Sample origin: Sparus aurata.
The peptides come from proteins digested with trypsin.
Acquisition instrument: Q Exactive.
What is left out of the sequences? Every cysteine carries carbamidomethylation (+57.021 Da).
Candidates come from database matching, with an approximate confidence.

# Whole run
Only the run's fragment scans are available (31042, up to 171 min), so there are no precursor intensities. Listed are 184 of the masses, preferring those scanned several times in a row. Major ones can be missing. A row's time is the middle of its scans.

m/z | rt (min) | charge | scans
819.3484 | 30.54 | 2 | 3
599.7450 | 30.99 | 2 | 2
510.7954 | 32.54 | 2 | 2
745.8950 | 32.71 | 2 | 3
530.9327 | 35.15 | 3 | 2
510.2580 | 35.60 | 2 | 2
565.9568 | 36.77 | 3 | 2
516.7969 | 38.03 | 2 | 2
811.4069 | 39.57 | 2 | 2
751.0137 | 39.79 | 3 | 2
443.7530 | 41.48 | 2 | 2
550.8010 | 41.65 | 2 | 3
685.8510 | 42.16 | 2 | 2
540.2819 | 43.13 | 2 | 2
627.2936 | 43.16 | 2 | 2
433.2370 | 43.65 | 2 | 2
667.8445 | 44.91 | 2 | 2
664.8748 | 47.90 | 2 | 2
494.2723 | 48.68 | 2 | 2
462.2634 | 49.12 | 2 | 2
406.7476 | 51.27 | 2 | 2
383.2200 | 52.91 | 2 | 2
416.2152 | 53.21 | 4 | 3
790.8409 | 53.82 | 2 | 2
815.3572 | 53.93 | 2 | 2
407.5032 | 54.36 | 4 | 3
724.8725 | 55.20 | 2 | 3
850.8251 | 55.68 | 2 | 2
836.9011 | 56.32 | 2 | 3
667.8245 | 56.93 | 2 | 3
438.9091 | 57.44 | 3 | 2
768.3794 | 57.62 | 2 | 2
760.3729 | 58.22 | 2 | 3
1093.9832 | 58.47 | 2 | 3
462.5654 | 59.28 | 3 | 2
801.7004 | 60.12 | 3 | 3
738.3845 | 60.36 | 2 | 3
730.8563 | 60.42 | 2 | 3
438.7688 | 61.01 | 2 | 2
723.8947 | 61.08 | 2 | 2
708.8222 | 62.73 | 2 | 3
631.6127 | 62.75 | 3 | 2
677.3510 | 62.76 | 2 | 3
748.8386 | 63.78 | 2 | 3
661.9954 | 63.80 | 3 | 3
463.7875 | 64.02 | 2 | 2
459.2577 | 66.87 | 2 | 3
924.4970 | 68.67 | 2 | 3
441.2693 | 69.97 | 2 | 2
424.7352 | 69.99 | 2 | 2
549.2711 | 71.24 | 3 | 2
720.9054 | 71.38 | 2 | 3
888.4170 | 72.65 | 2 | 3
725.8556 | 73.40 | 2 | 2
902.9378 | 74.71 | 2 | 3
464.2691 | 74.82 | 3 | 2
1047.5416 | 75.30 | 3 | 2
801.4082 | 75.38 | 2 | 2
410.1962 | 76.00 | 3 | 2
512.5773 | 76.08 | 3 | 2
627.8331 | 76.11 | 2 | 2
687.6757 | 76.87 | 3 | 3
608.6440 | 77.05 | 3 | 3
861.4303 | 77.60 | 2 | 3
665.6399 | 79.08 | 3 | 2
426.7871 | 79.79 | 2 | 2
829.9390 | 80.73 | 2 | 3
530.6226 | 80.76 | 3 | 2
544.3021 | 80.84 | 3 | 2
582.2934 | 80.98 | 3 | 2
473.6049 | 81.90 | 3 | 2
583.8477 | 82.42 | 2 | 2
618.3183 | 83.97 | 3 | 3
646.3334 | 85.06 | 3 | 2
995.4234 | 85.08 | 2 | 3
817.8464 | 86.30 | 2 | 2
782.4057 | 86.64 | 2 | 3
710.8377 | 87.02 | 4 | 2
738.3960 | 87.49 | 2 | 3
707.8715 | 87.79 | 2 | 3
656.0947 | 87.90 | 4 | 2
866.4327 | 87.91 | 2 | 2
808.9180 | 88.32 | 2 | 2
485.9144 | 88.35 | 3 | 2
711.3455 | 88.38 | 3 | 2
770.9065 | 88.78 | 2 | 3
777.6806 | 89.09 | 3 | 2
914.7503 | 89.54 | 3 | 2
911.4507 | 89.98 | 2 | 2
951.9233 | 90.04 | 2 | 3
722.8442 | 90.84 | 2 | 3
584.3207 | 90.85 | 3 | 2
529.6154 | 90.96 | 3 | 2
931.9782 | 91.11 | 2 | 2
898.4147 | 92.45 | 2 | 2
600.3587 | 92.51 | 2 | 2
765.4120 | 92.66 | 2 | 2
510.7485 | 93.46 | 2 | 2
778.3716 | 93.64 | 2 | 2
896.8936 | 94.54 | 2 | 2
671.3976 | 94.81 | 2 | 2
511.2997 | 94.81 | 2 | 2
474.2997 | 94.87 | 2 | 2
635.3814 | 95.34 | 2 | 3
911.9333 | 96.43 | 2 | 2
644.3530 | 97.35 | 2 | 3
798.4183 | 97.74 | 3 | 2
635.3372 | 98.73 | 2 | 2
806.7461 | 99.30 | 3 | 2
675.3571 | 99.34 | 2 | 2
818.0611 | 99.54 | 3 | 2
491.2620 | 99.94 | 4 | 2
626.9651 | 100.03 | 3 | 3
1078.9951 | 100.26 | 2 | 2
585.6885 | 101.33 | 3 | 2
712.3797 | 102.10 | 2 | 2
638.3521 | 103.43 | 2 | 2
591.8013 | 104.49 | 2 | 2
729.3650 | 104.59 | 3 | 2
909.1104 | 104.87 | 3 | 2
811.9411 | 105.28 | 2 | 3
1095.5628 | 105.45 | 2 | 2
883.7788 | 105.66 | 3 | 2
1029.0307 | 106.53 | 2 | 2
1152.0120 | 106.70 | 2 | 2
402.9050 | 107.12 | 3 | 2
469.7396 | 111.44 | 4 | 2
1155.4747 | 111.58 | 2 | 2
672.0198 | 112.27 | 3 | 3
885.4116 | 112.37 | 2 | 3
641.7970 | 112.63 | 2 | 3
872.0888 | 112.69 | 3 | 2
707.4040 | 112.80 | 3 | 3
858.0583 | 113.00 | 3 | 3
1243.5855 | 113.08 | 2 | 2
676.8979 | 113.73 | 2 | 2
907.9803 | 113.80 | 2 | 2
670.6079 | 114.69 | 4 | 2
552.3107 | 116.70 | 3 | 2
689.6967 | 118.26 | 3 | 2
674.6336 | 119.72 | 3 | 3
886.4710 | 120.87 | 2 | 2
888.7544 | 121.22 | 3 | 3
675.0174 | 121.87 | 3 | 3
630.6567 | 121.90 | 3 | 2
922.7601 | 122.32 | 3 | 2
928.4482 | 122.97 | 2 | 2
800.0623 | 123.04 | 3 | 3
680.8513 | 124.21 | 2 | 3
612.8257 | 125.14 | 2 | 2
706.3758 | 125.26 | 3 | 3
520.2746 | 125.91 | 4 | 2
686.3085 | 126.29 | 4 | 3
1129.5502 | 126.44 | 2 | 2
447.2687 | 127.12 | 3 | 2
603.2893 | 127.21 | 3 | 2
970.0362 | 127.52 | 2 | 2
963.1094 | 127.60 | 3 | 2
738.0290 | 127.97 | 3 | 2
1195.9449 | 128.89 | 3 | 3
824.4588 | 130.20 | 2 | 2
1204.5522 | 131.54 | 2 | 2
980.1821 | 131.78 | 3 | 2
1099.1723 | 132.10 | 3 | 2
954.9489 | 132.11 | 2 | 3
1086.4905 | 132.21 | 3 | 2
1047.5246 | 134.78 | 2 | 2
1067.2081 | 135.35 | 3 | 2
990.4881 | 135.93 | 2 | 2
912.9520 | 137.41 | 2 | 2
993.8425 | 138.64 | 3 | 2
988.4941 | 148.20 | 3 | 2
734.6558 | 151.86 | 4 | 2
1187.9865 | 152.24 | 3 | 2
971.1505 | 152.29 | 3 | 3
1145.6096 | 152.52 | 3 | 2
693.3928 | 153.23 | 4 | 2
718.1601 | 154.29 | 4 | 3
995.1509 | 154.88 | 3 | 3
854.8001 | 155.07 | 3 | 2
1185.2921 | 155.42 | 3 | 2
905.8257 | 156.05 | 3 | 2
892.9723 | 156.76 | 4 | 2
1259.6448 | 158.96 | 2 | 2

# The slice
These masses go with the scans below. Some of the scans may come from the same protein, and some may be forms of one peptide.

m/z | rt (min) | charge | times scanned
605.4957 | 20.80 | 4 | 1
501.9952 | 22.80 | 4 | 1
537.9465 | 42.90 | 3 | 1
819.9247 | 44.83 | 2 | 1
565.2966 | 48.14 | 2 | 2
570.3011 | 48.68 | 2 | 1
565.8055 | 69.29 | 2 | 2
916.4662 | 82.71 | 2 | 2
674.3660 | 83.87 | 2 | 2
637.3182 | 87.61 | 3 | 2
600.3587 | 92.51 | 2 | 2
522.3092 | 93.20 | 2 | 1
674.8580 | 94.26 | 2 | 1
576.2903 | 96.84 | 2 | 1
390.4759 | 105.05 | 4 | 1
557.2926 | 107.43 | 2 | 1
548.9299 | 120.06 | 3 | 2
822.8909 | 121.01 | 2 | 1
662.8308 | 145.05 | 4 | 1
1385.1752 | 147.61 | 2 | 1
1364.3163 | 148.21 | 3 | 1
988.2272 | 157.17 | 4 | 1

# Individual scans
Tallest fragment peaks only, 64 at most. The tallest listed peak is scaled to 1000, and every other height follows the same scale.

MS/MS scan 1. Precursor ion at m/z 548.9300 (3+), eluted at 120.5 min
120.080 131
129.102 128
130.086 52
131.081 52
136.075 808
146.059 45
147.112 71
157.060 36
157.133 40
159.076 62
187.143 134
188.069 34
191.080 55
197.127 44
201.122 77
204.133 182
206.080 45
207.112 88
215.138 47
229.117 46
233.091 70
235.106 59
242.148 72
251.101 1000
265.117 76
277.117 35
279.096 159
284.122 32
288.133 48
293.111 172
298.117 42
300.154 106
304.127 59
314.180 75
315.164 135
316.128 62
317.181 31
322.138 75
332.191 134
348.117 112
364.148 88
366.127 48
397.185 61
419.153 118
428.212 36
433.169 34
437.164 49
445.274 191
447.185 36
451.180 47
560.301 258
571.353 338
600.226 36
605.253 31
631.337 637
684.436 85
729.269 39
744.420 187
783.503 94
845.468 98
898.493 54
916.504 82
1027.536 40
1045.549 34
Assignments:
* 147.11 = y(1) +K
* 204.13 = y(2) +G
* 332.19 = y(3) +Q
* 445.27 = y(4) +L
* 560.30 = y(5) +D
* 631.34 = y(6) +A
* 744.42 = y(7) +I
* 845.47 = y(8) +T
* 916.50 = y(9) +A
* 1045.55 = y(10) +E
* 279.10 = b(2) +DY
* 366.13 = b(3) +S
* 437.16 = b(4) +A
* 600.23 = b(5) +Y
* 729.27 = b(6) +E
* 129.10 = y(1)-H2O
* 130.09 = y(1)-NH3
* 314.18 = y(3)-H2O
* 315.16 = y(3)-NH3
* 898.49 = y(9)-H2O
* 1027.54 = y(10)-H2O
* 348.12 = b(3)-H2O
* 419.15 = b(4)-H2O
* 251.10 = a(2)
* 131.08 = int. SA-CO
* 159.08 = int. SA
* 187.14 = int. TI-CO
* 197.13 = int. TI-H2O
* 201.12 = int. DL-CO
* 207.11 = int. AY-CO
* 215.14 = int. TI
* 229.12 = int. DL
* 235.11 = int. AY
* 242.15 = int. LQ
* 265.12 = int. YE-CO
* 293.11 = int. YE
* 300.15 = int. IAD
* 304.13 = int. YSA-H2O
* 322.14 = int. YSA
* 364.15 = int. AYE
* 428.21 = int. ADLQ
* 451.18 = int. SAYE
* 136.08 = imm. Y
Peptide: DYSAYEATIADLQGK (99%)

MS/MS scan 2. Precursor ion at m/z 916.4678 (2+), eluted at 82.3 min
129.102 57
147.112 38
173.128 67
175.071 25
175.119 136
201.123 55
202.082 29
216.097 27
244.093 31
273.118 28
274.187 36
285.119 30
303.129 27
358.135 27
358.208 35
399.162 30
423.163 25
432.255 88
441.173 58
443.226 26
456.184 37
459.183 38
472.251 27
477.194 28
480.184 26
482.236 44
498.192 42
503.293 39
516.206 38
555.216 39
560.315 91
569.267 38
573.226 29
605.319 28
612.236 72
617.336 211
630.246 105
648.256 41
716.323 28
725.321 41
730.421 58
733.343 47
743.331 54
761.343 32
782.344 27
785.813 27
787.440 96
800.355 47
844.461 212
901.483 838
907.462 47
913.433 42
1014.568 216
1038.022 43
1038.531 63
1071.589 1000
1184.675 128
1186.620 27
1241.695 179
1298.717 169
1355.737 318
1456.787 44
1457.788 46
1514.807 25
Assignments:
* 175.12 = y(1) +R
* 274.19 = y(2) +V
* 432.26 = y(4) +GT
* 503.29 = y(5) +A
* 560.32 = y(6) +G
* 617.34 = y(7) +G
* 730.42 = y(8) +L
* 787.44 = y(9) +G
* 844.46 = y(10) +G
* 901.48 = y(11) +G
* 1014.57 = y(12) +L
* 1071.59 = y(13) +G
* 1184.68 = y(14) +I
* 1241.70 = y(15) +G
* 1298.72 = y(16) +G
* 1355.74 = y(17) +G
* 1456.79 = y(18) +T
* 175.07 = b(2) +SS
* 477.19 = b(6)
* 648.26 = b(9) +GGG
* 761.34 = b(10) +I
* 358.21 = y(3)-NH3
* 244.09 = b(3)-H2O
* 358.14 = b(5)-H2O
* 459.18 = b(6)-H2O
* 516.21 = b(7)-H2O
* 573.23 = b(8)-H2O
* 630.25 = b(9)-H2O
* 743.33 = b(10)-H2O
* 800.36 = b(11)-H2O
* 913.43 = b(12)-H2O
* 733.34 = a(10)
* 907.46 = prec-H2O^2+
* 173.13 = int. TV-CO
* 201.12 = int. TV
* 202.08 = int. SGG
* 216.10 = int. GGT
* 273.12 = int. GGTG
* 303.13 = int. SGGT
* 1457.79 = y(18) M+1
Peptide: SSSGGTGGGIGLGGGLGGAGTVR (99%)

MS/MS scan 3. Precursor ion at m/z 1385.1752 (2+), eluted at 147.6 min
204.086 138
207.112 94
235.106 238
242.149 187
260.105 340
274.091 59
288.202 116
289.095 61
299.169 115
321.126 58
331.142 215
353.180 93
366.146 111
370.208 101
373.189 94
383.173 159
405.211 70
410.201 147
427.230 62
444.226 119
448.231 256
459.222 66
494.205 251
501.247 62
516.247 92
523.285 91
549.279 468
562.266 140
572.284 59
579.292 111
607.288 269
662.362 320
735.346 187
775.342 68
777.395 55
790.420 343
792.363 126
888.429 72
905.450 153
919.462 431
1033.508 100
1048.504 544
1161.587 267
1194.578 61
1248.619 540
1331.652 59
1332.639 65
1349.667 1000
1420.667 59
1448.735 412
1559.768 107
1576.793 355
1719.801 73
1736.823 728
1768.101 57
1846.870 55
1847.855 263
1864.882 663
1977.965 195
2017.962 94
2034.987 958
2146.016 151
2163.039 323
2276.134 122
Assignments:
* 288.20 = y(2) +LR
* 448.23 = y(3) +C
* 549.28 = y(4) +T
* 662.36 = y(5) +L
* 790.42 = y(6) +Q
* 919.46 = y(7) +E
* 1048.50 = y(8) +E
* 1161.59 = y(9) +L
* 1248.62 = y(10) +S
* 1349.67 = y(11) +T
* 1448.74 = y(12) +V
* 1576.79 = y(13) +Q
* 1736.82 = y(14) +C
* 1864.88 = y(15) +Q
* 1977.97 = y(16) +L
* 2034.99 = y(17) +G
* 2163.04 = y(18) +Q
* 2276.13 = y(19) +L
* 235.11 = b(2) +YA
* 366.15 = b(3) +M
* 494.21 = b(4) +Q
* 607.29 = b(5) +L
* 735.35 = b(6) +Q
* 792.36 = b(7) +G
* 905.45 = b(8) +L
* 1033.51 = b(9) +Q
* 1420.67 = b(12) +CQV
* 1331.65 = y(11)-H2O
* 1332.64 = y(11)-NH3
* 1559.77 = y(13)-NH3
* 1719.80 = y(14)-NH3
* 1846.87 = y(15)-H2O
* 1847.86 = y(15)-NH3
* 2017.96 = y(17)-NH3
* 2146.02 = y(18)-NH3
* 775.34 = b(7)-NH3
* 888.43 = b(8)-NH3
* 207.11 = a(2)
* 579.29 = a(5)
* 242.15 = int. QL
* 260.11 = int. MQ
* 289.10 = int. QC
* 299.17 = int. LQG
* 331.14 = int. AMQ
* 370.21 = int. QLQ
* 373.19 = int. MQL
* 427.23 = int. QLQG
* 444.23 = int. AMQL
* 501.25 = int. MQLQ
Peptide: YAMQLQGLQCQVTSLEEQLTCLR (99%)

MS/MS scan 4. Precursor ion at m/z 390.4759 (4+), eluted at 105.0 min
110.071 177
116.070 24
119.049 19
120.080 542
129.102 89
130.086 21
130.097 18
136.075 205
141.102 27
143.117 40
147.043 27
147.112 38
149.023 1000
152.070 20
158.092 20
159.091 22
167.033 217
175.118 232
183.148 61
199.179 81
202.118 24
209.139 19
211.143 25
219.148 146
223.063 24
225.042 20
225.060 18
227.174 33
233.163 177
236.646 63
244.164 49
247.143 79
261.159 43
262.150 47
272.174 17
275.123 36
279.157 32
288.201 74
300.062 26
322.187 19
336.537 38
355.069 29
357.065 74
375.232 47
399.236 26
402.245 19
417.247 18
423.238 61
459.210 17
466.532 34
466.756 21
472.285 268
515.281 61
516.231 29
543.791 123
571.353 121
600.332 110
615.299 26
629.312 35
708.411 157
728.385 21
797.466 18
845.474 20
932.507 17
Assignments:
* 175.12 = y(1) +R
* 262.15 = y(2) +S
* 375.23 = y(3) +L
* 472.29 = y(4) +P
* 236.65 = y(4)^2+
* 571.35 = y(5) +V
* 708.41 = y(6) +H
* 845.47 = y(7) +H
* 423.24 = y(7)^2+
* 932.51 = y(8) +S
* 466.76 = y(8)^2+
* 515.28 = y(9)^2+ +P
* 543.79 = y(10)^2+ +G
* 600.33 = y(11)^2+ +L
* 247.14 = b(2) +VF
* 158.09 = y(1)-NH3
* 219.15 = a(2)
* 183.15 = int. PL-CO
* 199.18 = int. IL-CO
* 211.14 = int. PL
* 227.17 = int. IL
* 233.16 = int. FI-CO
* 261.16 = int. FI
* 275.12 = int. HH
* 459.21 = int. PSHH
* 110.07 = imm. H
* 120.08 = imm. F
Peptide: VFILGPSHHVPLSR (99%)

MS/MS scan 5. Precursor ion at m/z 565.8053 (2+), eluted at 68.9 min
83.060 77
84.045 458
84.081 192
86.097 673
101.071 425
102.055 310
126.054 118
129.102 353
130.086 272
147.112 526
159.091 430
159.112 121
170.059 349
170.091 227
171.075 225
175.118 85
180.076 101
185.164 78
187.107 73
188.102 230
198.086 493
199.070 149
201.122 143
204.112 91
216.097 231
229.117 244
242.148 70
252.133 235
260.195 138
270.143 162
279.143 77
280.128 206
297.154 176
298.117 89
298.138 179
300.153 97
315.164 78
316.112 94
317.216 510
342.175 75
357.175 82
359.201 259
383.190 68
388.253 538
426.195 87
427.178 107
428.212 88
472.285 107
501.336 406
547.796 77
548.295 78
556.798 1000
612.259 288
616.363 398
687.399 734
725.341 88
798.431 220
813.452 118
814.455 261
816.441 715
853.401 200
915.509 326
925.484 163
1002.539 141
Assignments:
* 147.11 = y(1) +K
* 260.20 = y(2) +L
* 317.22 = y(3) +G
* 388.25 = y(4) +A
* 501.34 = y(5) +I
* 616.36 = y(6) +D
* 687.40 = y(7) +A
* 816.44 = y(8) +E
* 915.51 = y(9) +V
* 1002.54 = y(10) +S
* 216.10 = b(2) +QS
* 315.16 = b(3) +V
* 129.10 = y(1)-H2O
* 130.09 = y(1)-NH3
* 798.43 = y(8)-H2O
* 198.09 = b(2)-H2O
* 199.07 = b(2)-NH3
* 297.15 = b(3)-H2O
* 298.14 = b(3)-NH3
* 426.20 = b(4)-H2O
* 427.18 = b(4)-NH3
* 612.26 = b(6)-H2O
* 725.34 = b(7)-H2O
* 853.40 = b(9)-H2O
* 101.07 = a(1)
* 188.10 = a(2)
* 556.80 = prec-H2O^2+
* 159.11 = int. SV-CO
* 187.11 = int. SV
* 201.12 = int. VE-CO
* 229.12 = int. VE
* 242.15 = int. IAG
* 300.15 = int. VEA
* 316.11 = int. EAD
* 357.18 = int. DIAG
* 84.05 = imm. E-H2O
* 84.08 = imm. K-NH3
* 86.10 = imm. L/I
* 102.06 = imm. E
Peptide: QSVEADIAGLK (99%)

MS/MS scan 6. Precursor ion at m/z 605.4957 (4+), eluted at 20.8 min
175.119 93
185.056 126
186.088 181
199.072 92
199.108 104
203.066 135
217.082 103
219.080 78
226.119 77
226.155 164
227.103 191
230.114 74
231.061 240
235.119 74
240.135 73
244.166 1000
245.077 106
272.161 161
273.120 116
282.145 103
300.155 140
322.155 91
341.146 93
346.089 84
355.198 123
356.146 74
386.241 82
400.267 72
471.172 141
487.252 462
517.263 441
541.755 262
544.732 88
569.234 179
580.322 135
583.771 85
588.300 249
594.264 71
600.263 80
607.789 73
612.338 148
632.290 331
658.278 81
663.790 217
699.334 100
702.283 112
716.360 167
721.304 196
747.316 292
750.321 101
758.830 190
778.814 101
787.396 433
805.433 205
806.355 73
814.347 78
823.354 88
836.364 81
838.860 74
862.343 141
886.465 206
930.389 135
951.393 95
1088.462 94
Assignments:
* 244.17 = y(2) +PK
* 517.26 = y(5) +GSE
* 632.29 = y(6) +D
* 747.32 = y(7) +D
* 862.34 = y(8) +D
* 386.24 = b(3) +KKE
* 612.34 = b(5) +PE
* 355.20 = b(6)^2+ +P
* 541.76 = b(9)^2+ +EED
* 663.79 = b(11)^2+ +ED
* 721.30 = b(12)^2+ +D
* 778.81 = b(13)^2+ +D
* 226.16 = y(2)-H2O
* 346.09 = int. DDD
* 356.15 = int. EPE
* 471.17 = int. PEED
Peptide: KKEPEPEEDEDDDDDDGSEPK as its M+1 isotope (99%)

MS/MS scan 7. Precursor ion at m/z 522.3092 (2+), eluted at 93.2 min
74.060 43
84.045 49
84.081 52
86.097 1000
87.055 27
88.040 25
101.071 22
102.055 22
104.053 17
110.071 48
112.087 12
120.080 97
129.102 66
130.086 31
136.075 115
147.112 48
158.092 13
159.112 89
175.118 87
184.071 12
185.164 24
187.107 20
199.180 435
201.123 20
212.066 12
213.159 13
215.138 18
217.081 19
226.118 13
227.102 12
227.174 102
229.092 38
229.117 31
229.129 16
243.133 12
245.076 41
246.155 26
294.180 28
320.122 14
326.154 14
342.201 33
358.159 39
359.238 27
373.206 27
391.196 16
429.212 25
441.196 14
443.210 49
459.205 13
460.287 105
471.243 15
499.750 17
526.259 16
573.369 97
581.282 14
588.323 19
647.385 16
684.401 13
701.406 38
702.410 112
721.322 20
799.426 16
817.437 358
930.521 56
Assignments:
* 175.12 = y(1) +R
* 246.16 = y(2) +A
* 359.24 = y(3) +L
* 460.29 = y(4) +T
* 573.37 = y(5) +L
* 702.41 = y(6) +E
* 817.44 = y(7) +D
* 930.52 = y(8) +L
* 227.17 = b(2) +LL
* 342.20 = b(3) +D
* 471.24 = b(4) +E
* 158.09 = y(1)-NH3
* 229.13 = y(2)-NH3
* 684.40 = y(6)-H2O
* 799.43 = y(7)-H2O
* 199.18 = a(2)
* 201.12 = int. LD-CO
* 215.14 = int. LT
* 217.08 = int. DE-CO
* 229.12 = int. LD
* 243.13 = int. EL
* 245.08 = int. DE
* 358.16 = int. LDE
* 459.21 = int. DELT
* 74.06 = imm. T
* 84.05 = imm. E-H2O
* 86.10 = imm. L/I
* 88.04 = imm. D
* 102.06 = imm. E
* 112.09 = imm. R-NH3
Peptide: LLDELTLAR (99%)

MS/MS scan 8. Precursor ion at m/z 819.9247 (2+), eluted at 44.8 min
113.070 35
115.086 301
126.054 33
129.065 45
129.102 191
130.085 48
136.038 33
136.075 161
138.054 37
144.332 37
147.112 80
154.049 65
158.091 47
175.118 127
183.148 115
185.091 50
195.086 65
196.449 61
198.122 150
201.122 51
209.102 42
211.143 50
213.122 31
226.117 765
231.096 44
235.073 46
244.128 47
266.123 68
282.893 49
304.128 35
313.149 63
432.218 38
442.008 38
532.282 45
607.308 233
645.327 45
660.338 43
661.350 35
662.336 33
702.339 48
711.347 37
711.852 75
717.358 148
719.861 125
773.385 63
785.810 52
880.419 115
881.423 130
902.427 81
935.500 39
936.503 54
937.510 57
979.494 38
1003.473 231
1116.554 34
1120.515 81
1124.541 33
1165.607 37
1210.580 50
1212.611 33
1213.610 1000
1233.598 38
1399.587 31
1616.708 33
Assignments:
* 175.12 = y(1) +R
* 432.22 = y(3) +QE
* 645.33 = y(5) +NV
* 773.39 = y(6) +Q
* 902.43 = y(7) +E
* 1003.47 = y(8) +T
* 1116.55 = y(9) +I
* 1213.61 = y(10) +P
* 607.31 = y(10)^2+
* 719.86 = y(12)^2+ +PQ
* 201.12 = b(2) +IS
* 158.09 = y(1)-NH3
* 662.34 = y(11)-H2O^2+
* 711.35 = y(12)-NH3^2+
* 313.15 = int. SPQ
Peptide: ISPQPITEQNVQER (99%)

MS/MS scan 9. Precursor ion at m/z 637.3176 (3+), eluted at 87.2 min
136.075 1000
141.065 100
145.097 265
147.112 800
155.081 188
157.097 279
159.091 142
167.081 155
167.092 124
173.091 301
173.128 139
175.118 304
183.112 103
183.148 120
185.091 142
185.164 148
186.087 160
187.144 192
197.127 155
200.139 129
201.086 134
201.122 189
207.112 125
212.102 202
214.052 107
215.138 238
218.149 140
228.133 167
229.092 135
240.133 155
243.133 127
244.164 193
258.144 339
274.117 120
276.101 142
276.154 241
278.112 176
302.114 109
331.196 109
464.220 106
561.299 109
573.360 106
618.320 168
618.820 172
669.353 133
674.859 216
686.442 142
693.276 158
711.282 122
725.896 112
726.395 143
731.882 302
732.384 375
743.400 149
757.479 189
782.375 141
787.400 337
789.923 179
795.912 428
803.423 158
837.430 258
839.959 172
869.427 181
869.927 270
Assignments:
* 147.11 = y(1) +K
* 276.15 = y(2) +E
* 561.30 = y(9)^2+
* 618.32 = y(10)^2+ +N
* 674.86 = y(11)^2+ +L
* 731.88 = y(12)^2+ +N
* 795.91 = y(13)^2+ +Q
* 869.43 = y(14)^2+ +M(ox)
* 173.09 = b(2) +AT
* 258.14 = y(2)-H2O
* 787.40 = y(13)-NH3^2+
* 837.43 = y(14)-CH4SO^2+
* 155.08 = b(2)-H2O
* 302.11 = b(3)-H2O
* 145.10 = a(2)
* 136.08 = imm. Y
* 618.82 = y(10)^2+ M+1
* 732.38 = y(12)^2+ M+1
* 869.93 = y(14)^2+ M+1
Peptide: ATM(ox)QNLNDRLANYLEK (99%)

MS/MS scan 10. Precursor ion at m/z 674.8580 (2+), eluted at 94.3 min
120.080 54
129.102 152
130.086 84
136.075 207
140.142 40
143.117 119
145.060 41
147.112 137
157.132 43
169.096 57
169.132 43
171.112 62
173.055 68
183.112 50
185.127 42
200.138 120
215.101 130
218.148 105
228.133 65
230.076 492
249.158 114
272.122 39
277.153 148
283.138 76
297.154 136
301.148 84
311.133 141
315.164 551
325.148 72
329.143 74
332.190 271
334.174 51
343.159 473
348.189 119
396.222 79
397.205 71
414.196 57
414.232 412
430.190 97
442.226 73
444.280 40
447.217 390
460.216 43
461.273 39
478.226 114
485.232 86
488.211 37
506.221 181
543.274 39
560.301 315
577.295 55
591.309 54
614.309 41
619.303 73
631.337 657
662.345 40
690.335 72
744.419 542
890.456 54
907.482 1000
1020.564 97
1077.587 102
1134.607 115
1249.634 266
Assignments:
* 147.11 = y(1) +K
* 218.15 = y(2) +A
* 332.19 = y(3) +N
* 447.22 = y(4) +D
* 560.30 = y(5) +I
* 631.34 = y(6) +A
* 744.42 = y(7) +L
* 907.48 = y(8) +Y
* 1020.56 = y(9) +I
* 1077.59 = y(10) +G
* 1134.61 = y(11) +G
* 1249.63 = y(12) +N(deam)
* 215.10 = b(2) +VN(deam)
* 272.12 = b(3) +G
* 329.14 = b(4) +G
* 442.23 = b(5) +I
* 129.10 = y(1)-H2O
* 130.09 = y(1)-NH3
* 200.14 = y(2)-H2O
* 315.16 = y(3)-NH3
* 430.19 = y(4)-NH3
* 543.27 = y(5)-NH3
* 614.31 = y(6)-NH3
* 890.46 = y(8)-NH3
* 311.13 = b(4)-H2O
* 301.15 = a(4)
* 414.23 = a(5)
* 143.12 = int. GI-CO
* 145.06 = int. N(deam)G-CO
* 157.13 = int. LA-CO
* 171.11 = int. GI
* 173.06 = int. N(deam)G
* 185.13 = int. LA
* 228.13 = int. GGI
* 230.08 = int. DN
* 249.16 = int. IY-CO
* 277.15 = int. IY
* 334.17 = int. GIY
* 343.16 = int. IDN
* 348.19 = int. YLA
* 414.20 = int. AIDN
* 461.27 = int. IYLA
* 136.08 = imm. Y
Peptide: VN(deam)GGIYLAIDNAK (99%)

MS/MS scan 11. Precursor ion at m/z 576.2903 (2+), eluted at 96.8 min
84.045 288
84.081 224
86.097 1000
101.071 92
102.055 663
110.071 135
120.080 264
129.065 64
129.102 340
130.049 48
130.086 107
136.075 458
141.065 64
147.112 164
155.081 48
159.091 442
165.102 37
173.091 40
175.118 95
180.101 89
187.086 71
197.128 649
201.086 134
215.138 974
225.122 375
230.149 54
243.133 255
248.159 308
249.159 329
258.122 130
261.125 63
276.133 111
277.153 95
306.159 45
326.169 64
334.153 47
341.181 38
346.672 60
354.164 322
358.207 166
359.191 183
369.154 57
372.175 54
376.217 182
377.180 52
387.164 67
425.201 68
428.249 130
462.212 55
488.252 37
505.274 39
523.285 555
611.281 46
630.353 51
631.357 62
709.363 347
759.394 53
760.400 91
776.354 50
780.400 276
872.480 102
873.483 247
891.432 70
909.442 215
Assignments:
* 147.11 = y(1) +K
* 248.16 = y(2) +T
* 376.22 = y(3) +Q
* 523.29 = y(4) +F
* 709.36 = y(5) +W
* 780.40 = y(6) +A
* 909.44 = y(7) +E
* 243.13 = b(2) +EL
* 372.18 = b(3) +E
* 776.35 = b(6) +AWF
* 129.10 = y(1)-H2O
* 130.09 = y(1)-NH3
* 230.15 = y(2)-H2O
* 358.21 = y(3)-H2O
* 359.19 = y(3)-NH3
* 505.27 = y(4)-H2O
* 346.67 = y(5)-NH3^2+
* 891.43 = y(7)-H2O
* 225.12 = b(2)-H2O
* 354.16 = b(3)-H2O
* 425.20 = b(4)-H2O
* 611.28 = b(5)-H2O
* 102.06 = a(1)
* 215.14 = a(2)
* 173.09 = int. EA-CO
* 201.09 = int. EA
* 258.12 = int. AW
* 276.13 = int. FQ
* 306.16 = int. WF-CO
* 334.15 = int. WF
* 369.15 = int. EAW-H2O
* 377.18 = int. FQT
* 387.16 = int. EAW
* 462.21 = int. WFQ
* 84.05 = imm. E-H2O
* 84.08 = imm. K-NH3
* 86.10 = imm. L/I
* 101.07 = imm. Q
* 120.08 = imm. F
* 159.09 = imm. W
Peptide: ELEAWFQTK (99%)

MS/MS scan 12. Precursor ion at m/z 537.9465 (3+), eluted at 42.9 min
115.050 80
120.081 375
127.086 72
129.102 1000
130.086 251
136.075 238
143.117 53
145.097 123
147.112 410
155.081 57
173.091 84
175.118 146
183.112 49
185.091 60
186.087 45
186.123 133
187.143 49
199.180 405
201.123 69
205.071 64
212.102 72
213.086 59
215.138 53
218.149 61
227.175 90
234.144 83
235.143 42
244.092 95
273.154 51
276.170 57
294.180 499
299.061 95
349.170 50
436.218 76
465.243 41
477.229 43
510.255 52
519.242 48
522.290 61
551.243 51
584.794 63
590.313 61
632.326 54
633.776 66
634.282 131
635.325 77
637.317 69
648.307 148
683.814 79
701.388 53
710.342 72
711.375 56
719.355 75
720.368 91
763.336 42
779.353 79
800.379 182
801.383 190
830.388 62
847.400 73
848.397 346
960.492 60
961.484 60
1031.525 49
Assignments:
* 147.11 = y(1) +K
* 710.34 = y(7)
* 847.40 = y(8) +H
* 960.49 = y(9) +I
* 1031.53 = y(10) +A
* 584.79 = y(11)^2+ +H
* 635.33 = y(12)^2+ +T
* 720.37 = y(14)^2+ +GI
* 173.09 = b(2) +AT
* 129.10 = y(1)-H2O
* 130.09 = y(1)-NH3
* 830.39 = y(8)-NH3
* 711.38 = y(14)-H2O^2+
* 155.08 = b(2)-H2O
* 212.10 = b(3)-H2O
* 145.10 = a(2)
* 120.08 = imm. F
Peptide: ATGITHAIHGNFSGTK (99%)
Likely co-fragmented peptide: SGKYDLDFK, 2+, precursor 536.77. Ions: b(3) 273.15, y(2) 294.18, b(4) 436.22, y(4) 522.29, b(5) 551.24, y(5) 637.32, b(7) 779.35, y(6) 800.38

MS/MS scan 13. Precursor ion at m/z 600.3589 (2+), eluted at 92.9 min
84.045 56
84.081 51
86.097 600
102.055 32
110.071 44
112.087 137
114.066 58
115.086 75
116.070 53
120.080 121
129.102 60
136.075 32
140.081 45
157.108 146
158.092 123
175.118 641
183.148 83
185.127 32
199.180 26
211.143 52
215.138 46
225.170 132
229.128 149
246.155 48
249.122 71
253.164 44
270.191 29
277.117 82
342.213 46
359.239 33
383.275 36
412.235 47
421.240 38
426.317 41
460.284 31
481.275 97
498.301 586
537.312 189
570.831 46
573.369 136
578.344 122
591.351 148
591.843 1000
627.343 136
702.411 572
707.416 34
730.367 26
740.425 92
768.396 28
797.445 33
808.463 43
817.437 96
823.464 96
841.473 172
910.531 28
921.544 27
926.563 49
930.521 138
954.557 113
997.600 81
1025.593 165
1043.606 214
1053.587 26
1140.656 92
Against scan 7, this peptide measures about 156.10 Da heavier. Recurring here: scan 7's y(1), y(2), y(3), y(4), y(5), y(6), y(7) and y(8). Moved by the same mass: that scan's b(2) to 383.28 (b(3) here), b(3) to 498.30 (b(4) here), b(4) to 627.34 (b(5) here).
Assignments:
* 175.12 = y(1) +R
* 246.16 = y(2) +A
* 359.24 = y(3) +L
* 460.28 = y(4) +T
* 573.37 = y(5) +L
* 702.41 = y(6) +E
* 817.44 = y(7) +D
* 930.52 = y(8) +L
* 1043.61 = y(9) +L
* 270.19 = b(2) +RL
* 383.28 = b(3) +L
* 498.30 = b(4) +D
* 627.34 = b(5) +E
* 740.43 = b(6) +L
* 841.47 = b(7) +T
* 421.24 = b(7)^2+
* 954.56 = b(8) +L
* 1025.59 = b(9) +A
* 157.11 = y(1)-H2O
* 158.09 = y(1)-NH3
* 229.13 = y(2)-NH3
* 342.21 = y(3)-NH3
* 253.16 = b(2)-NH3
* 481.28 = b(4)-NH3
* 823.46 = b(7)-H2O
* 412.24 = b(7)-H2O^2+
* 926.56 = a(8)
* 997.60 = a(9)
* 591.35 = prec-H2O^2+
* 591.84 = prec-NH3^2+
* 185.13 = int. LA
* 215.14 = int. LT
* 84.05 = imm. E-H2O
* 86.10 = imm. L/I
* 102.06 = imm. E
* 112.09 = imm. R-NH3
Peptide: RLLDELTLAR (99%)

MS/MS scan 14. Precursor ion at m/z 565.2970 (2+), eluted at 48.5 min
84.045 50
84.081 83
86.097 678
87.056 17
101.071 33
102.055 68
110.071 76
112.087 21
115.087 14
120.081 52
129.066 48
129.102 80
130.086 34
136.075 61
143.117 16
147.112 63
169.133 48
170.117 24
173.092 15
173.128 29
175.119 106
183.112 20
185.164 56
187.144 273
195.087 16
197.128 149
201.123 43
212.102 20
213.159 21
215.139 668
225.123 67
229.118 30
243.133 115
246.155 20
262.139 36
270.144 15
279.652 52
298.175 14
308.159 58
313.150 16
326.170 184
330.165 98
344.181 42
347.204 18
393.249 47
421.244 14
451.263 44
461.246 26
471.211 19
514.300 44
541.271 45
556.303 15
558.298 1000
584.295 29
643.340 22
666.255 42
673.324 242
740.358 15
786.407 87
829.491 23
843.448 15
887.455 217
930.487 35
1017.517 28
Assignments: no ion series assigned
Peptide: unassigned

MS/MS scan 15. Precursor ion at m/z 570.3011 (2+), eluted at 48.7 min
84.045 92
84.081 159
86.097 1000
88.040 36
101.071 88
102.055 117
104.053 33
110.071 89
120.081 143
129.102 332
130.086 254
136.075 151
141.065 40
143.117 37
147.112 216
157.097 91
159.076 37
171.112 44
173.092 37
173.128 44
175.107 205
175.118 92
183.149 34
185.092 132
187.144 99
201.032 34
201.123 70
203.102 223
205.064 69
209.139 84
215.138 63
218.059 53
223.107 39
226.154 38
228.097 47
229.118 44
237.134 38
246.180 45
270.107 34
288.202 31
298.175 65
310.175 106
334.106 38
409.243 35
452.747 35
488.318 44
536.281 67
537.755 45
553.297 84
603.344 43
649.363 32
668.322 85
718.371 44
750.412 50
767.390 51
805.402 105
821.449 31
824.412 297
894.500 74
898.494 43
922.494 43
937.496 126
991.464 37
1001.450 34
Assignments:
* 147.11 = y(1) +K
* 310.18 = y(2) +Y
* 409.24 = y(3) +V
* 553.30 = y(5) +GS
* 668.32 = y(6) +D
* 767.39 = y(7) +V
* 824.41 = y(8) +G
* 937.50 = y(9) +I
* 203.10 = b(2) +TT
* 129.10 = y(1)-H2O
* 130.09 = y(1)-NH3
* 185.09 = b(2)-H2O
* 298.18 = b(3)-H2O
* 175.11 = a(2)
* 143.12 = int. IG-CO
* 157.10 = int. GV
* 171.11 = int. IG
* 187.14 = int. TI-CO
* 215.14 = int. TI
* 84.08 = imm. K-NH3
* 86.10 = imm. L/I
* 88.04 = imm. D
* 136.08 = imm. Y
Peptide: TTIGVDGSVYK (99%)
Likely co-fragmented peptide: GCTATLGNFAK, 2+, precursor 570.28. Ions: b(2) 218.06, y(5) 536.28, y(6) 649.36, y(7) 750.41, y(8) 821.45, y(9) 922.49

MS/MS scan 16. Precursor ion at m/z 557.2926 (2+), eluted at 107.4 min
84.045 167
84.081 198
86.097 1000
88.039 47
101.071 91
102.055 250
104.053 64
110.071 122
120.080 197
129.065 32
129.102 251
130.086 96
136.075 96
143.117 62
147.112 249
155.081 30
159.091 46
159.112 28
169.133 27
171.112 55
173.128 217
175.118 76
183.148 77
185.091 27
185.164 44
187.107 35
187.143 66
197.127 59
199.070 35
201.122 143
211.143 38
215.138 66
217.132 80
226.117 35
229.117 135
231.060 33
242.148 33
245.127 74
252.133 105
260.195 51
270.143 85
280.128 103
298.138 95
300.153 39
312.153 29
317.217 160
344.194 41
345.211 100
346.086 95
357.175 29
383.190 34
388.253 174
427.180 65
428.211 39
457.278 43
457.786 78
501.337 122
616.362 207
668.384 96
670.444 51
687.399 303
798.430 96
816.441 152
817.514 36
Relative to scan 5, this peptide measures about 17.03 Da lighter. The peaks in common include scan 5's y(1), y(2), y(3), y(4), y(5), y(6), y(7) and y(8). Moved by the same mass: scan 5's b(2) to 199.07, b(3) to 298.14.
Assignments:
* 147.11 = y(1) +K
* 260.20 = y(2) +L
* 317.22 = y(3) +G
* 388.25 = y(4) +A
* 501.34 = y(5) +I
* 616.36 = y(6) +D
* 687.40 = y(7) +A
* 816.44 = y(8) +E
* 199.07 = b(2) +(pyro)-QS
* 298.14 = b(3) +V
* 427.18 = b(4) +E
* 129.10 = y(1)-H2O
* 130.09 = y(1)-NH3
* 798.43 = y(8)-H2O
* 280.13 = b(3)-H2O
* 84.05 = a(1)
* 270.14 = a(3)
* 129.07 = int. AG
* 143.12 = int. GL-CO
* 159.11 = int. SV-CO
* 171.11 = int. GL
* 187.11 = int. SV
* 201.12 = int. VE-CO
* 229.12 = int. VE
* 242.15 = int. IAG
* 300.15 = int. VEA
* 357.18 = int. DIAG
* 84.08 = imm. K-NH3
* 86.10 = imm. L/I
* 88.04 = imm. D
* 101.07 = imm. Q
* 102.06 = imm. E
Peptide: (pyro)-QSVEADIAGLK (99%)

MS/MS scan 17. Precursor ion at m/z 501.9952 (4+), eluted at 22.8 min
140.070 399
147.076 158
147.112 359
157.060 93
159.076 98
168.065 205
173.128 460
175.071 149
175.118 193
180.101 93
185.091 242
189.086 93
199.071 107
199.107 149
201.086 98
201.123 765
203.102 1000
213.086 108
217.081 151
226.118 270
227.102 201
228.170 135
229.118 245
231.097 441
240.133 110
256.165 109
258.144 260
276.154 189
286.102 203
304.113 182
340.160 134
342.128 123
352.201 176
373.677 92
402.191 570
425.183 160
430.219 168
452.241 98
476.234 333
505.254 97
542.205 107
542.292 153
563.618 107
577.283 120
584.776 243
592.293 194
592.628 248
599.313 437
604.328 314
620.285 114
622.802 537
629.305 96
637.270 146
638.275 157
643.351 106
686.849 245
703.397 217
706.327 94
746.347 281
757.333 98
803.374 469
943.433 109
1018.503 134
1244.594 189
Assignments:
* 147.11 = y(1) +K
* 276.15 = y(2) +E
* 203.10 = y(3)^2+ +E
* 476.23 = y(4) +A
* 604.33 = y(5) +K
* 703.40 = y(6) +V
* 352.20 = y(6)^2+
* 452.24 = y(8)^2+ +AE
* 1018.50 = y(9) +D
* 1244.59 = y(11) +PE
* 622.80 = y(11)^2+
* 686.85 = y(12)^2+ +K
* 592.29 = y(16)^3+
* 231.10 = b(2) +TE
* 620.29 = b(17)^3+
* 258.14 = y(2)-H2O
* 213.09 = b(2)-H2O
* 286.10 = int. ESS-H2O
* 304.11 = int. ESS
* 342.13 = int. PED
* 542.21 = int. PEDAE
* 592.63 = y(16)^3+ M+1
Peptide: TESSEVKPEDAEVKAEEK (99%)
Likely co-fragmented peptide: AAIM(ox)GPPGSGK, 2+, precursor 501.26. Ions: b(3) 256.17, y(6) 542.29, y(7) 599.31, y(8) 746.35

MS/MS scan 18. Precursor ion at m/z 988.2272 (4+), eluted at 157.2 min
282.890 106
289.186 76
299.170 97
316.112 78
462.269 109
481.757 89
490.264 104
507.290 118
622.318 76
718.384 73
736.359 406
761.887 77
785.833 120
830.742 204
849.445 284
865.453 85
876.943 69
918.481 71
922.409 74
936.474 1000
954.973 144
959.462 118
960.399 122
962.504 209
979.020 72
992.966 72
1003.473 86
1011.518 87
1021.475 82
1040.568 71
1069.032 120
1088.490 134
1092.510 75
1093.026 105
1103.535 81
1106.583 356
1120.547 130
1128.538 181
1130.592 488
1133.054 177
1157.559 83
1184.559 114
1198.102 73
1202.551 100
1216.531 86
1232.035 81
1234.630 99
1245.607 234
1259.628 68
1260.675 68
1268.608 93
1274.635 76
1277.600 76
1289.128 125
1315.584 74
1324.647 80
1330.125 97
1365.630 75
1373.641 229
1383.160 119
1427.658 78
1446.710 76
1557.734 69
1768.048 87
Assignments:
* 289.19 = y(3) +AAK
* 954.97 = y(17)^2+
* 1011.52 = y(18)^2+ +L
* 1069.03 = y(19)^2+ +D
* 1133.05 = y(20)^2+ +Q
* 1245.61 = y(22)^2+ +PQ
* 830.74 = y(22)^3+
* 1289.13 = y(23)^2+ +S
* 1324.65 = y(24)^2+ +A
* 959.46 = b(9)
* 1088.49 = b(10) +E
* 1373.64 = b(13) +VDA
* 1557.73 = b(15) +SP
* 299.17 = int. GQI
Peptide: SQMTGQINVEVDASPQQDLSAVMAEIREQYENVAAK (90%)

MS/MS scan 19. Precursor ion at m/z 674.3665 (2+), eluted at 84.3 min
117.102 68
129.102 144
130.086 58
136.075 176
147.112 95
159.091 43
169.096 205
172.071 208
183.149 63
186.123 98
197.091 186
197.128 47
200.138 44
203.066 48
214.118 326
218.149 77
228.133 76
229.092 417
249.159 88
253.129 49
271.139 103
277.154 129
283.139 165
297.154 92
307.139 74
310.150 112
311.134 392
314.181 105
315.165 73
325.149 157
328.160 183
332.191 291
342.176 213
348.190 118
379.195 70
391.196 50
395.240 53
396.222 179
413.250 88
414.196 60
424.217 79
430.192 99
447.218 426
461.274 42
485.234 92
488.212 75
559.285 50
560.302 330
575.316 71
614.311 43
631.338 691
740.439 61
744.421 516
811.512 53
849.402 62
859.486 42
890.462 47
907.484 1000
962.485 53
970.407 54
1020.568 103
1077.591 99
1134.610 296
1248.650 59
Against scan 10, the neutral mass is about 0.98 Da lighter. The peaks in common include that scan's y(4), y(5), y(6), y(7), y(8), y(9), y(10) and y(11). Shifted by that mass: that scan's b(2) to 214.12, b(3) to 271.14, b(4) to 328.16, y(12) to 1248.65.
Assignments:
* 147.11 = y(1) +K
* 218.15 = y(2) +A
* 332.19 = y(3) +N
* 447.22 = y(4) +D
* 560.30 = y(5) +I
* 631.34 = y(6) +A
* 744.42 = y(7) +L
* 907.48 = y(8) +Y
* 1020.57 = y(9) +I
* 1077.59 = y(10) +G
* 1134.61 = y(11) +G
* 1248.65 = y(12) +N
* 214.12 = b(2) +VN
* 271.14 = b(3) +G
* 328.16 = b(4) +G
* 129.10 = y(1)-H2O
* 130.09 = y(1)-NH3
* 200.14 = y(2)-H2O
* 314.18 = y(3)-H2O
* 315.17 = y(3)-NH3
* 430.19 = y(4)-NH3
* 614.31 = y(6)-NH3
* 890.46 = y(8)-NH3
* 197.09 = b(2)-NH3
* 253.13 = b(3)-H2O
* 310.15 = b(4)-H2O
* 311.13 = b(4)-NH3
* 424.22 = b(5)-NH3
* 186.12 = a(2)
* 172.07 = int. NG
* 228.13 = int. GGI
* 229.09 = int. NGG
* 249.16 = int. IY-CO
* 277.15 = int. IY
* 342.18 = int. NGGI
* 348.19 = int. YLA
* 391.20 = int. GGIY
* 414.20 = int. AIDN
* 461.27 = int. IYLA
* 136.08 = imm. Y
Peptide: VNGGIYLAIDNAK (99%)

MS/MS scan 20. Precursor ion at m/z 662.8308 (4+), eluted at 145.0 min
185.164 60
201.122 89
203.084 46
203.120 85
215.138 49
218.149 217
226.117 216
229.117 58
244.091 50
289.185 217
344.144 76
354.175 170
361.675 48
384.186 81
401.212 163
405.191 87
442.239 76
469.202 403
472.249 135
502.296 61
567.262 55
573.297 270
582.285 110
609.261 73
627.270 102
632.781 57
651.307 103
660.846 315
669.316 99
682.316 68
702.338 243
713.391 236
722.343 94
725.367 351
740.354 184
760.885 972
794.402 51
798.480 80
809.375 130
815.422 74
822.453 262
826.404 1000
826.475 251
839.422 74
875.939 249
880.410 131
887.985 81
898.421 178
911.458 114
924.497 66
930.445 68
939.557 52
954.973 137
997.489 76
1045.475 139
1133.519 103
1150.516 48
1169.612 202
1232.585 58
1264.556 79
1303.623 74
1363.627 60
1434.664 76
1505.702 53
Assignments:
* 218.15 = y(2) +AK
* 289.19 = y(3) +A
* 502.30 = y(5) +NV
* 794.40 = y(7) +YE
* 660.85 = y(11)^2+
* 725.37 = y(12)^2+ +E
* 760.89 = y(13)^2+ +A
* 826.40 = y(14)^2+ +M
* 875.94 = y(15)^2+ +V
* 911.46 = y(16)^2+ +A
* 954.97 = y(17)^2+ +S
* 384.19 = b(4)
* 627.27 = b(6) +QD
* 740.35 = b(7) +L
* 898.42 = b(9) +SA
* 997.49 = b(10) +V
* 201.12 = y(2)-NH3
* 609.26 = b(6)-H2O
* 722.34 = b(7)-H2O
* 809.38 = b(8)-H2O
* 880.41 = b(9)-H2O
* 203.08 = int. MA
* 226.12 = int. PQ
* 229.12 = int. DL
* 244.09 = int. QD
* 354.18 = int. PQQ
* 469.20 = int. PQQD
* 582.29 = int. PQQDL
* 669.32 = int. PQQDLS
Peptide: ASPQQDLSAVMAEIREQYENVAAK (99%)

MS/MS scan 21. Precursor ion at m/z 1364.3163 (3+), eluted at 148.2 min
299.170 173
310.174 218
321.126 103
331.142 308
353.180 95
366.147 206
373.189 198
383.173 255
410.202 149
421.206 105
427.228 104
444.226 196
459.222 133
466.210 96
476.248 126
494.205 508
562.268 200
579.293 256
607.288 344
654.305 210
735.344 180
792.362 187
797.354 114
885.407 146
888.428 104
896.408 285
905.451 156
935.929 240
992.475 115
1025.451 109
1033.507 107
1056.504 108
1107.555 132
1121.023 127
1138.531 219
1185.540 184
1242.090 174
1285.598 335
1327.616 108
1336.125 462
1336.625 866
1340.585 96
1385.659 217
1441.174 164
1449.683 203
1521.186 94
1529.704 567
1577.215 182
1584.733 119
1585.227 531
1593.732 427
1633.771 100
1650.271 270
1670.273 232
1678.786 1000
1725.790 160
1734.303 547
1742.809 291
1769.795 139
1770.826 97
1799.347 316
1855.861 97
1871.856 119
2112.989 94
Against scan 3, the neutral mass is about 1321.59 Da heavier. Recurring here: that scan's b(3), b(4), b(5), b(6), b(7), b(8) and b(9). Shifted by that mass: scan 3's y(3) to 1769.80 (y(14) here).
Assignments:
* 310.17 = y(2) +YK
* 654.31 = y(5) +SQE
* 896.41 = y(7) +NQ
* 1025.45 = y(8) +E
* 1138.53 = y(9) +I
* 1340.59 = y(11) +SD
* 1769.80 = y(14) +CLR
* 885.41 = y(14)^2+
* 935.93 = y(15)^2+ +T
* 992.48 = y(16)^2+ +L
* 1056.50 = y(17)^2+ +Q
* 1121.02 = y(18)^2+ +E
* 1185.54 = y(19)^2+ +E
* 1242.09 = y(20)^2+ +L
* 1285.60 = y(21)^2+ +S
* 1336.13 = y(22)^2+ +T
* 1385.66 = y(23)^2+ +V
* 1449.68 = y(24)^2+ +Q
* 1529.70 = y(25)^2+ +C
* 1593.73 = y(26)^2+ +Q
* 1650.27 = y(27)^2+ +L
* 1678.79 = y(28)^2+ +G
* 1742.81 = y(29)^2+ +Q
* 1799.35 = y(30)^2+ +L
* 366.15 = b(3) +YAM
* 494.21 = b(4) +Q
* 607.29 = b(5) +L
* 735.34 = b(6) +Q
* 792.36 = b(7) +G
* 905.45 = b(8) +L
* 1033.51 = b(9) +Q
* 421.21 = y(3)-H2O
* 383.17 = y(6)-NH3^2+
* 1327.62 = y(22)-NH3^2+
* 1441.17 = y(24)-NH3^2+
* 1521.19 = y(25)-NH3^2+
* 1584.73 = y(26)-H2O^2+
* 1585.23 = y(26)-NH3^2+
* 1670.27 = y(28)-NH3^2+
* 1734.30 = y(29)-NH3^2+
* 888.43 = b(8)-NH3
* 466.21 = a(4)
* 579.29 = a(5)
* 299.17 = int. LQG
* 331.14 = int. AMQ
* 373.19 = int. MQL
* 427.23 = int. QLQG
* 444.23 = int. AMQL
* 1336.63 = y(22)^2+ M+1
Peptide: YAMQLQGLQCQVTSLEEQLTCLRSDIENQSQEYK (99%)

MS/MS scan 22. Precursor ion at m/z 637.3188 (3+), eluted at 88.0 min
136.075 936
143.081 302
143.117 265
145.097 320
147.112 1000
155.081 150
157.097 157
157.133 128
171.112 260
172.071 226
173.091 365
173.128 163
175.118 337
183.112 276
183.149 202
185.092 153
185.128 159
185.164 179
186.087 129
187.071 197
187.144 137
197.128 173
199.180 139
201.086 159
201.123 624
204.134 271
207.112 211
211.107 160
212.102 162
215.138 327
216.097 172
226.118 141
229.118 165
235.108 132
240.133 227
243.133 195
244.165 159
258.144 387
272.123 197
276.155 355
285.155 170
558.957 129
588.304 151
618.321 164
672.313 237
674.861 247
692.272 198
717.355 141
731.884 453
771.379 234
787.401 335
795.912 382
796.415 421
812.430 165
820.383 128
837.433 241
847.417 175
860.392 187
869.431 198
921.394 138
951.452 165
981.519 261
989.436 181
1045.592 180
Same precursor as scan 9. The peaks in common include scan 9's b(2), y(1), y(2), y(10)^2+, y(11)^2+, y(12)^2+, y(13)^2+ and y(14)^2+.
Assignments:
* 147.11 = y(1) +K
* 276.16 = y(2) +E
* 618.32 = y(10)^2+
* 674.86 = y(11)^2+ +L
* 731.88 = y(12)^2+ +N
* 795.91 = y(13)^2+ +Q
* 869.43 = y(14)^2+ +M(ox)
* 173.09 = b(2) +AT
* 258.14 = y(2)-H2O
* 787.40 = y(13)-NH3^2+
* 837.43 = y(14)-CH4SO^2+
* 155.08 = b(2)-H2O
* 145.10 = a(2)
* 136.08 = imm. Y
* 796.42 = y(13)^2+ M+1
Peptide: ATM(ox)QNLNDRLANYLEK (90%)

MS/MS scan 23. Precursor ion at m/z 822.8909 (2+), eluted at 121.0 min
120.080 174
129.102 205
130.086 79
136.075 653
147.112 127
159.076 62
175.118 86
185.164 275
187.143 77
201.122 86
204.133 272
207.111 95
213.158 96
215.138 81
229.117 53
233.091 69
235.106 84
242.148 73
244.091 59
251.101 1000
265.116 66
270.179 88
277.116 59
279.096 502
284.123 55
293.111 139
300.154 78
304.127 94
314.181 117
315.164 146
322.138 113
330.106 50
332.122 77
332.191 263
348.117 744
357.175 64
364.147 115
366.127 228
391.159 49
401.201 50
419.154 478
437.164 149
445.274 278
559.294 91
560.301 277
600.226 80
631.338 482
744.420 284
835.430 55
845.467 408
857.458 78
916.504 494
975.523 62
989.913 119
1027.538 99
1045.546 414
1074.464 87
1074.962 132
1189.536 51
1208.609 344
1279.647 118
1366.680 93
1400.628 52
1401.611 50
The same neutral mass as scan 1, at another charge. The peaks in common include scan 1's y(3), y(4), y(5), y(6), y(7), y(8), y(9) and y(10).
Assignments:
* 147.11 = y(1) +K
* 204.13 = y(2) +G
* 332.19 = y(3) +Q
* 445.27 = y(4) +L
* 560.30 = y(5) +D
* 631.34 = y(6) +A
* 744.42 = y(7) +I
* 845.47 = y(8) +T
* 916.50 = y(9) +A
* 1045.55 = y(10) +E
* 1208.61 = y(11) +Y
* 1279.65 = y(12) +A
* 1366.68 = y(13) +S
* 279.10 = b(2) +DY
* 366.13 = b(3) +S
* 437.16 = b(4) +A
* 600.23 = b(5) +Y
* 129.10 = y(1)-H2O
* 130.09 = y(1)-NH3
* 314.18 = y(3)-H2O
* 315.16 = y(3)-NH3
* 1027.54 = y(10)-H2O
* 348.12 = b(3)-H2O
* 419.15 = b(4)-H2O
* 251.10 = a(2)
* 159.08 = int. SA
* 187.14 = int. TI-CO
* 201.12 = int. DL-CO
* 207.11 = int. AY-CO
* 215.14 = int. TI
* 229.12 = int. DL
* 235.11 = int. AY
* 242.15 = int. LQ
* 265.12 = int. YE-CO
* 293.11 = int. YE
* 300.15 = int. IAD
* 304.13 = int. YSA-H2O
* 322.14 = int. YSA
* 357.18 = int. DLQ
* 364.15 = int. AYE
* 401.20 = int. TIAD
* 136.08 = imm. Y
Peptide: DYSAYEATIADLQGK (99%)

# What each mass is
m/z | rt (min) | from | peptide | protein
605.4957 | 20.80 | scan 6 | KKEPEPEEDEDDDDDDGSEPK as its M+1 isotope | CHD4
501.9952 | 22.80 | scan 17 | TESSEVKPEDAEVKAEEK | a variant or close relative of CHD4
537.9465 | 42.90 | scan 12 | ATGITHAIHGNFSGTK | SF3B3
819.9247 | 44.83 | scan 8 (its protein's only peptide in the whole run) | ISPQPITEQNVQER | man2a1 (rests on one peptide)
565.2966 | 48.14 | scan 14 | no label | -
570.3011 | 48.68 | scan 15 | TTIGVDGSVYK | hk2
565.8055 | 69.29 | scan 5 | QSVEADIAGLK | krt94 (or a close relative)
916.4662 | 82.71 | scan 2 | SSSGGTGGGIGLGGGLGGAGTVR | krt94 (or a close relative)
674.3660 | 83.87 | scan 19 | VNGGIYLAIDNAK | krt94 (or a close relative)
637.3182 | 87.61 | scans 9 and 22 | ATM(ox)QNLNDRLANYLEK | krt94 (or a close relative)
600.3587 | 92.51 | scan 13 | RLLDELTLAR | krt94 (or a close relative)
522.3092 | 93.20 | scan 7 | LLDELTLAR | krt94 (or a close relative)
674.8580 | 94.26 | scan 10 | VN(deam)GGIYLAIDNAK | krt94 (or a close relative)
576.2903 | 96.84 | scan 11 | ELEAWFQTK | krt94 (or a close relative)
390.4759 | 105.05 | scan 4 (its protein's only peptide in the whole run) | VFILGPSHHVPLSR | MEMO1 (rests on one peptide)
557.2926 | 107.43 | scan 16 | (pyro)-QSVEADIAGLK | krt94 (or a close relative)
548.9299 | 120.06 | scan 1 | DYSAYEATIADLQGK | krt94 (or a close relative)
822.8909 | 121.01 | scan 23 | DYSAYEATIADLQGK | krt94 (or a close relative)
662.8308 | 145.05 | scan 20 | ASPQQDLSAVMAEIREQYENVAAK | krt94 (or a close relative)
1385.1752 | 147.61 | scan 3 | YAMQLQGLQCQVTSLEEQLTCLR | krt94 (or a close relative)
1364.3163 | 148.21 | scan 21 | YAMQLQGLQCQVTSLEEQLTCLRSDIENQSQEYK | krt94 (or a close relative)
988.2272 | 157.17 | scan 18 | SQMTGQINVEVDASPQQDLSAVMAEIREQYENVAAK | krt94 (or a close relative)

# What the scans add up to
- Scans 1, 2, 3, 5, 7, 9, 10, 11, 13, 16, 18, 19, 20, 21, 22 and 23: 12 peptides of Keratin 15 (krt94, A0A671TYG0). These scans cover residues 13-35, 116-131, 160-174, 181-193, 211-231, 261-296, 300-308 and 365-398 of its 457 residues.
- Scans 6 and 17: 2 peptides of Chromodomain helicase DNA binding protein 4a (CHD4, A0A671WNP1) or of its close relatives.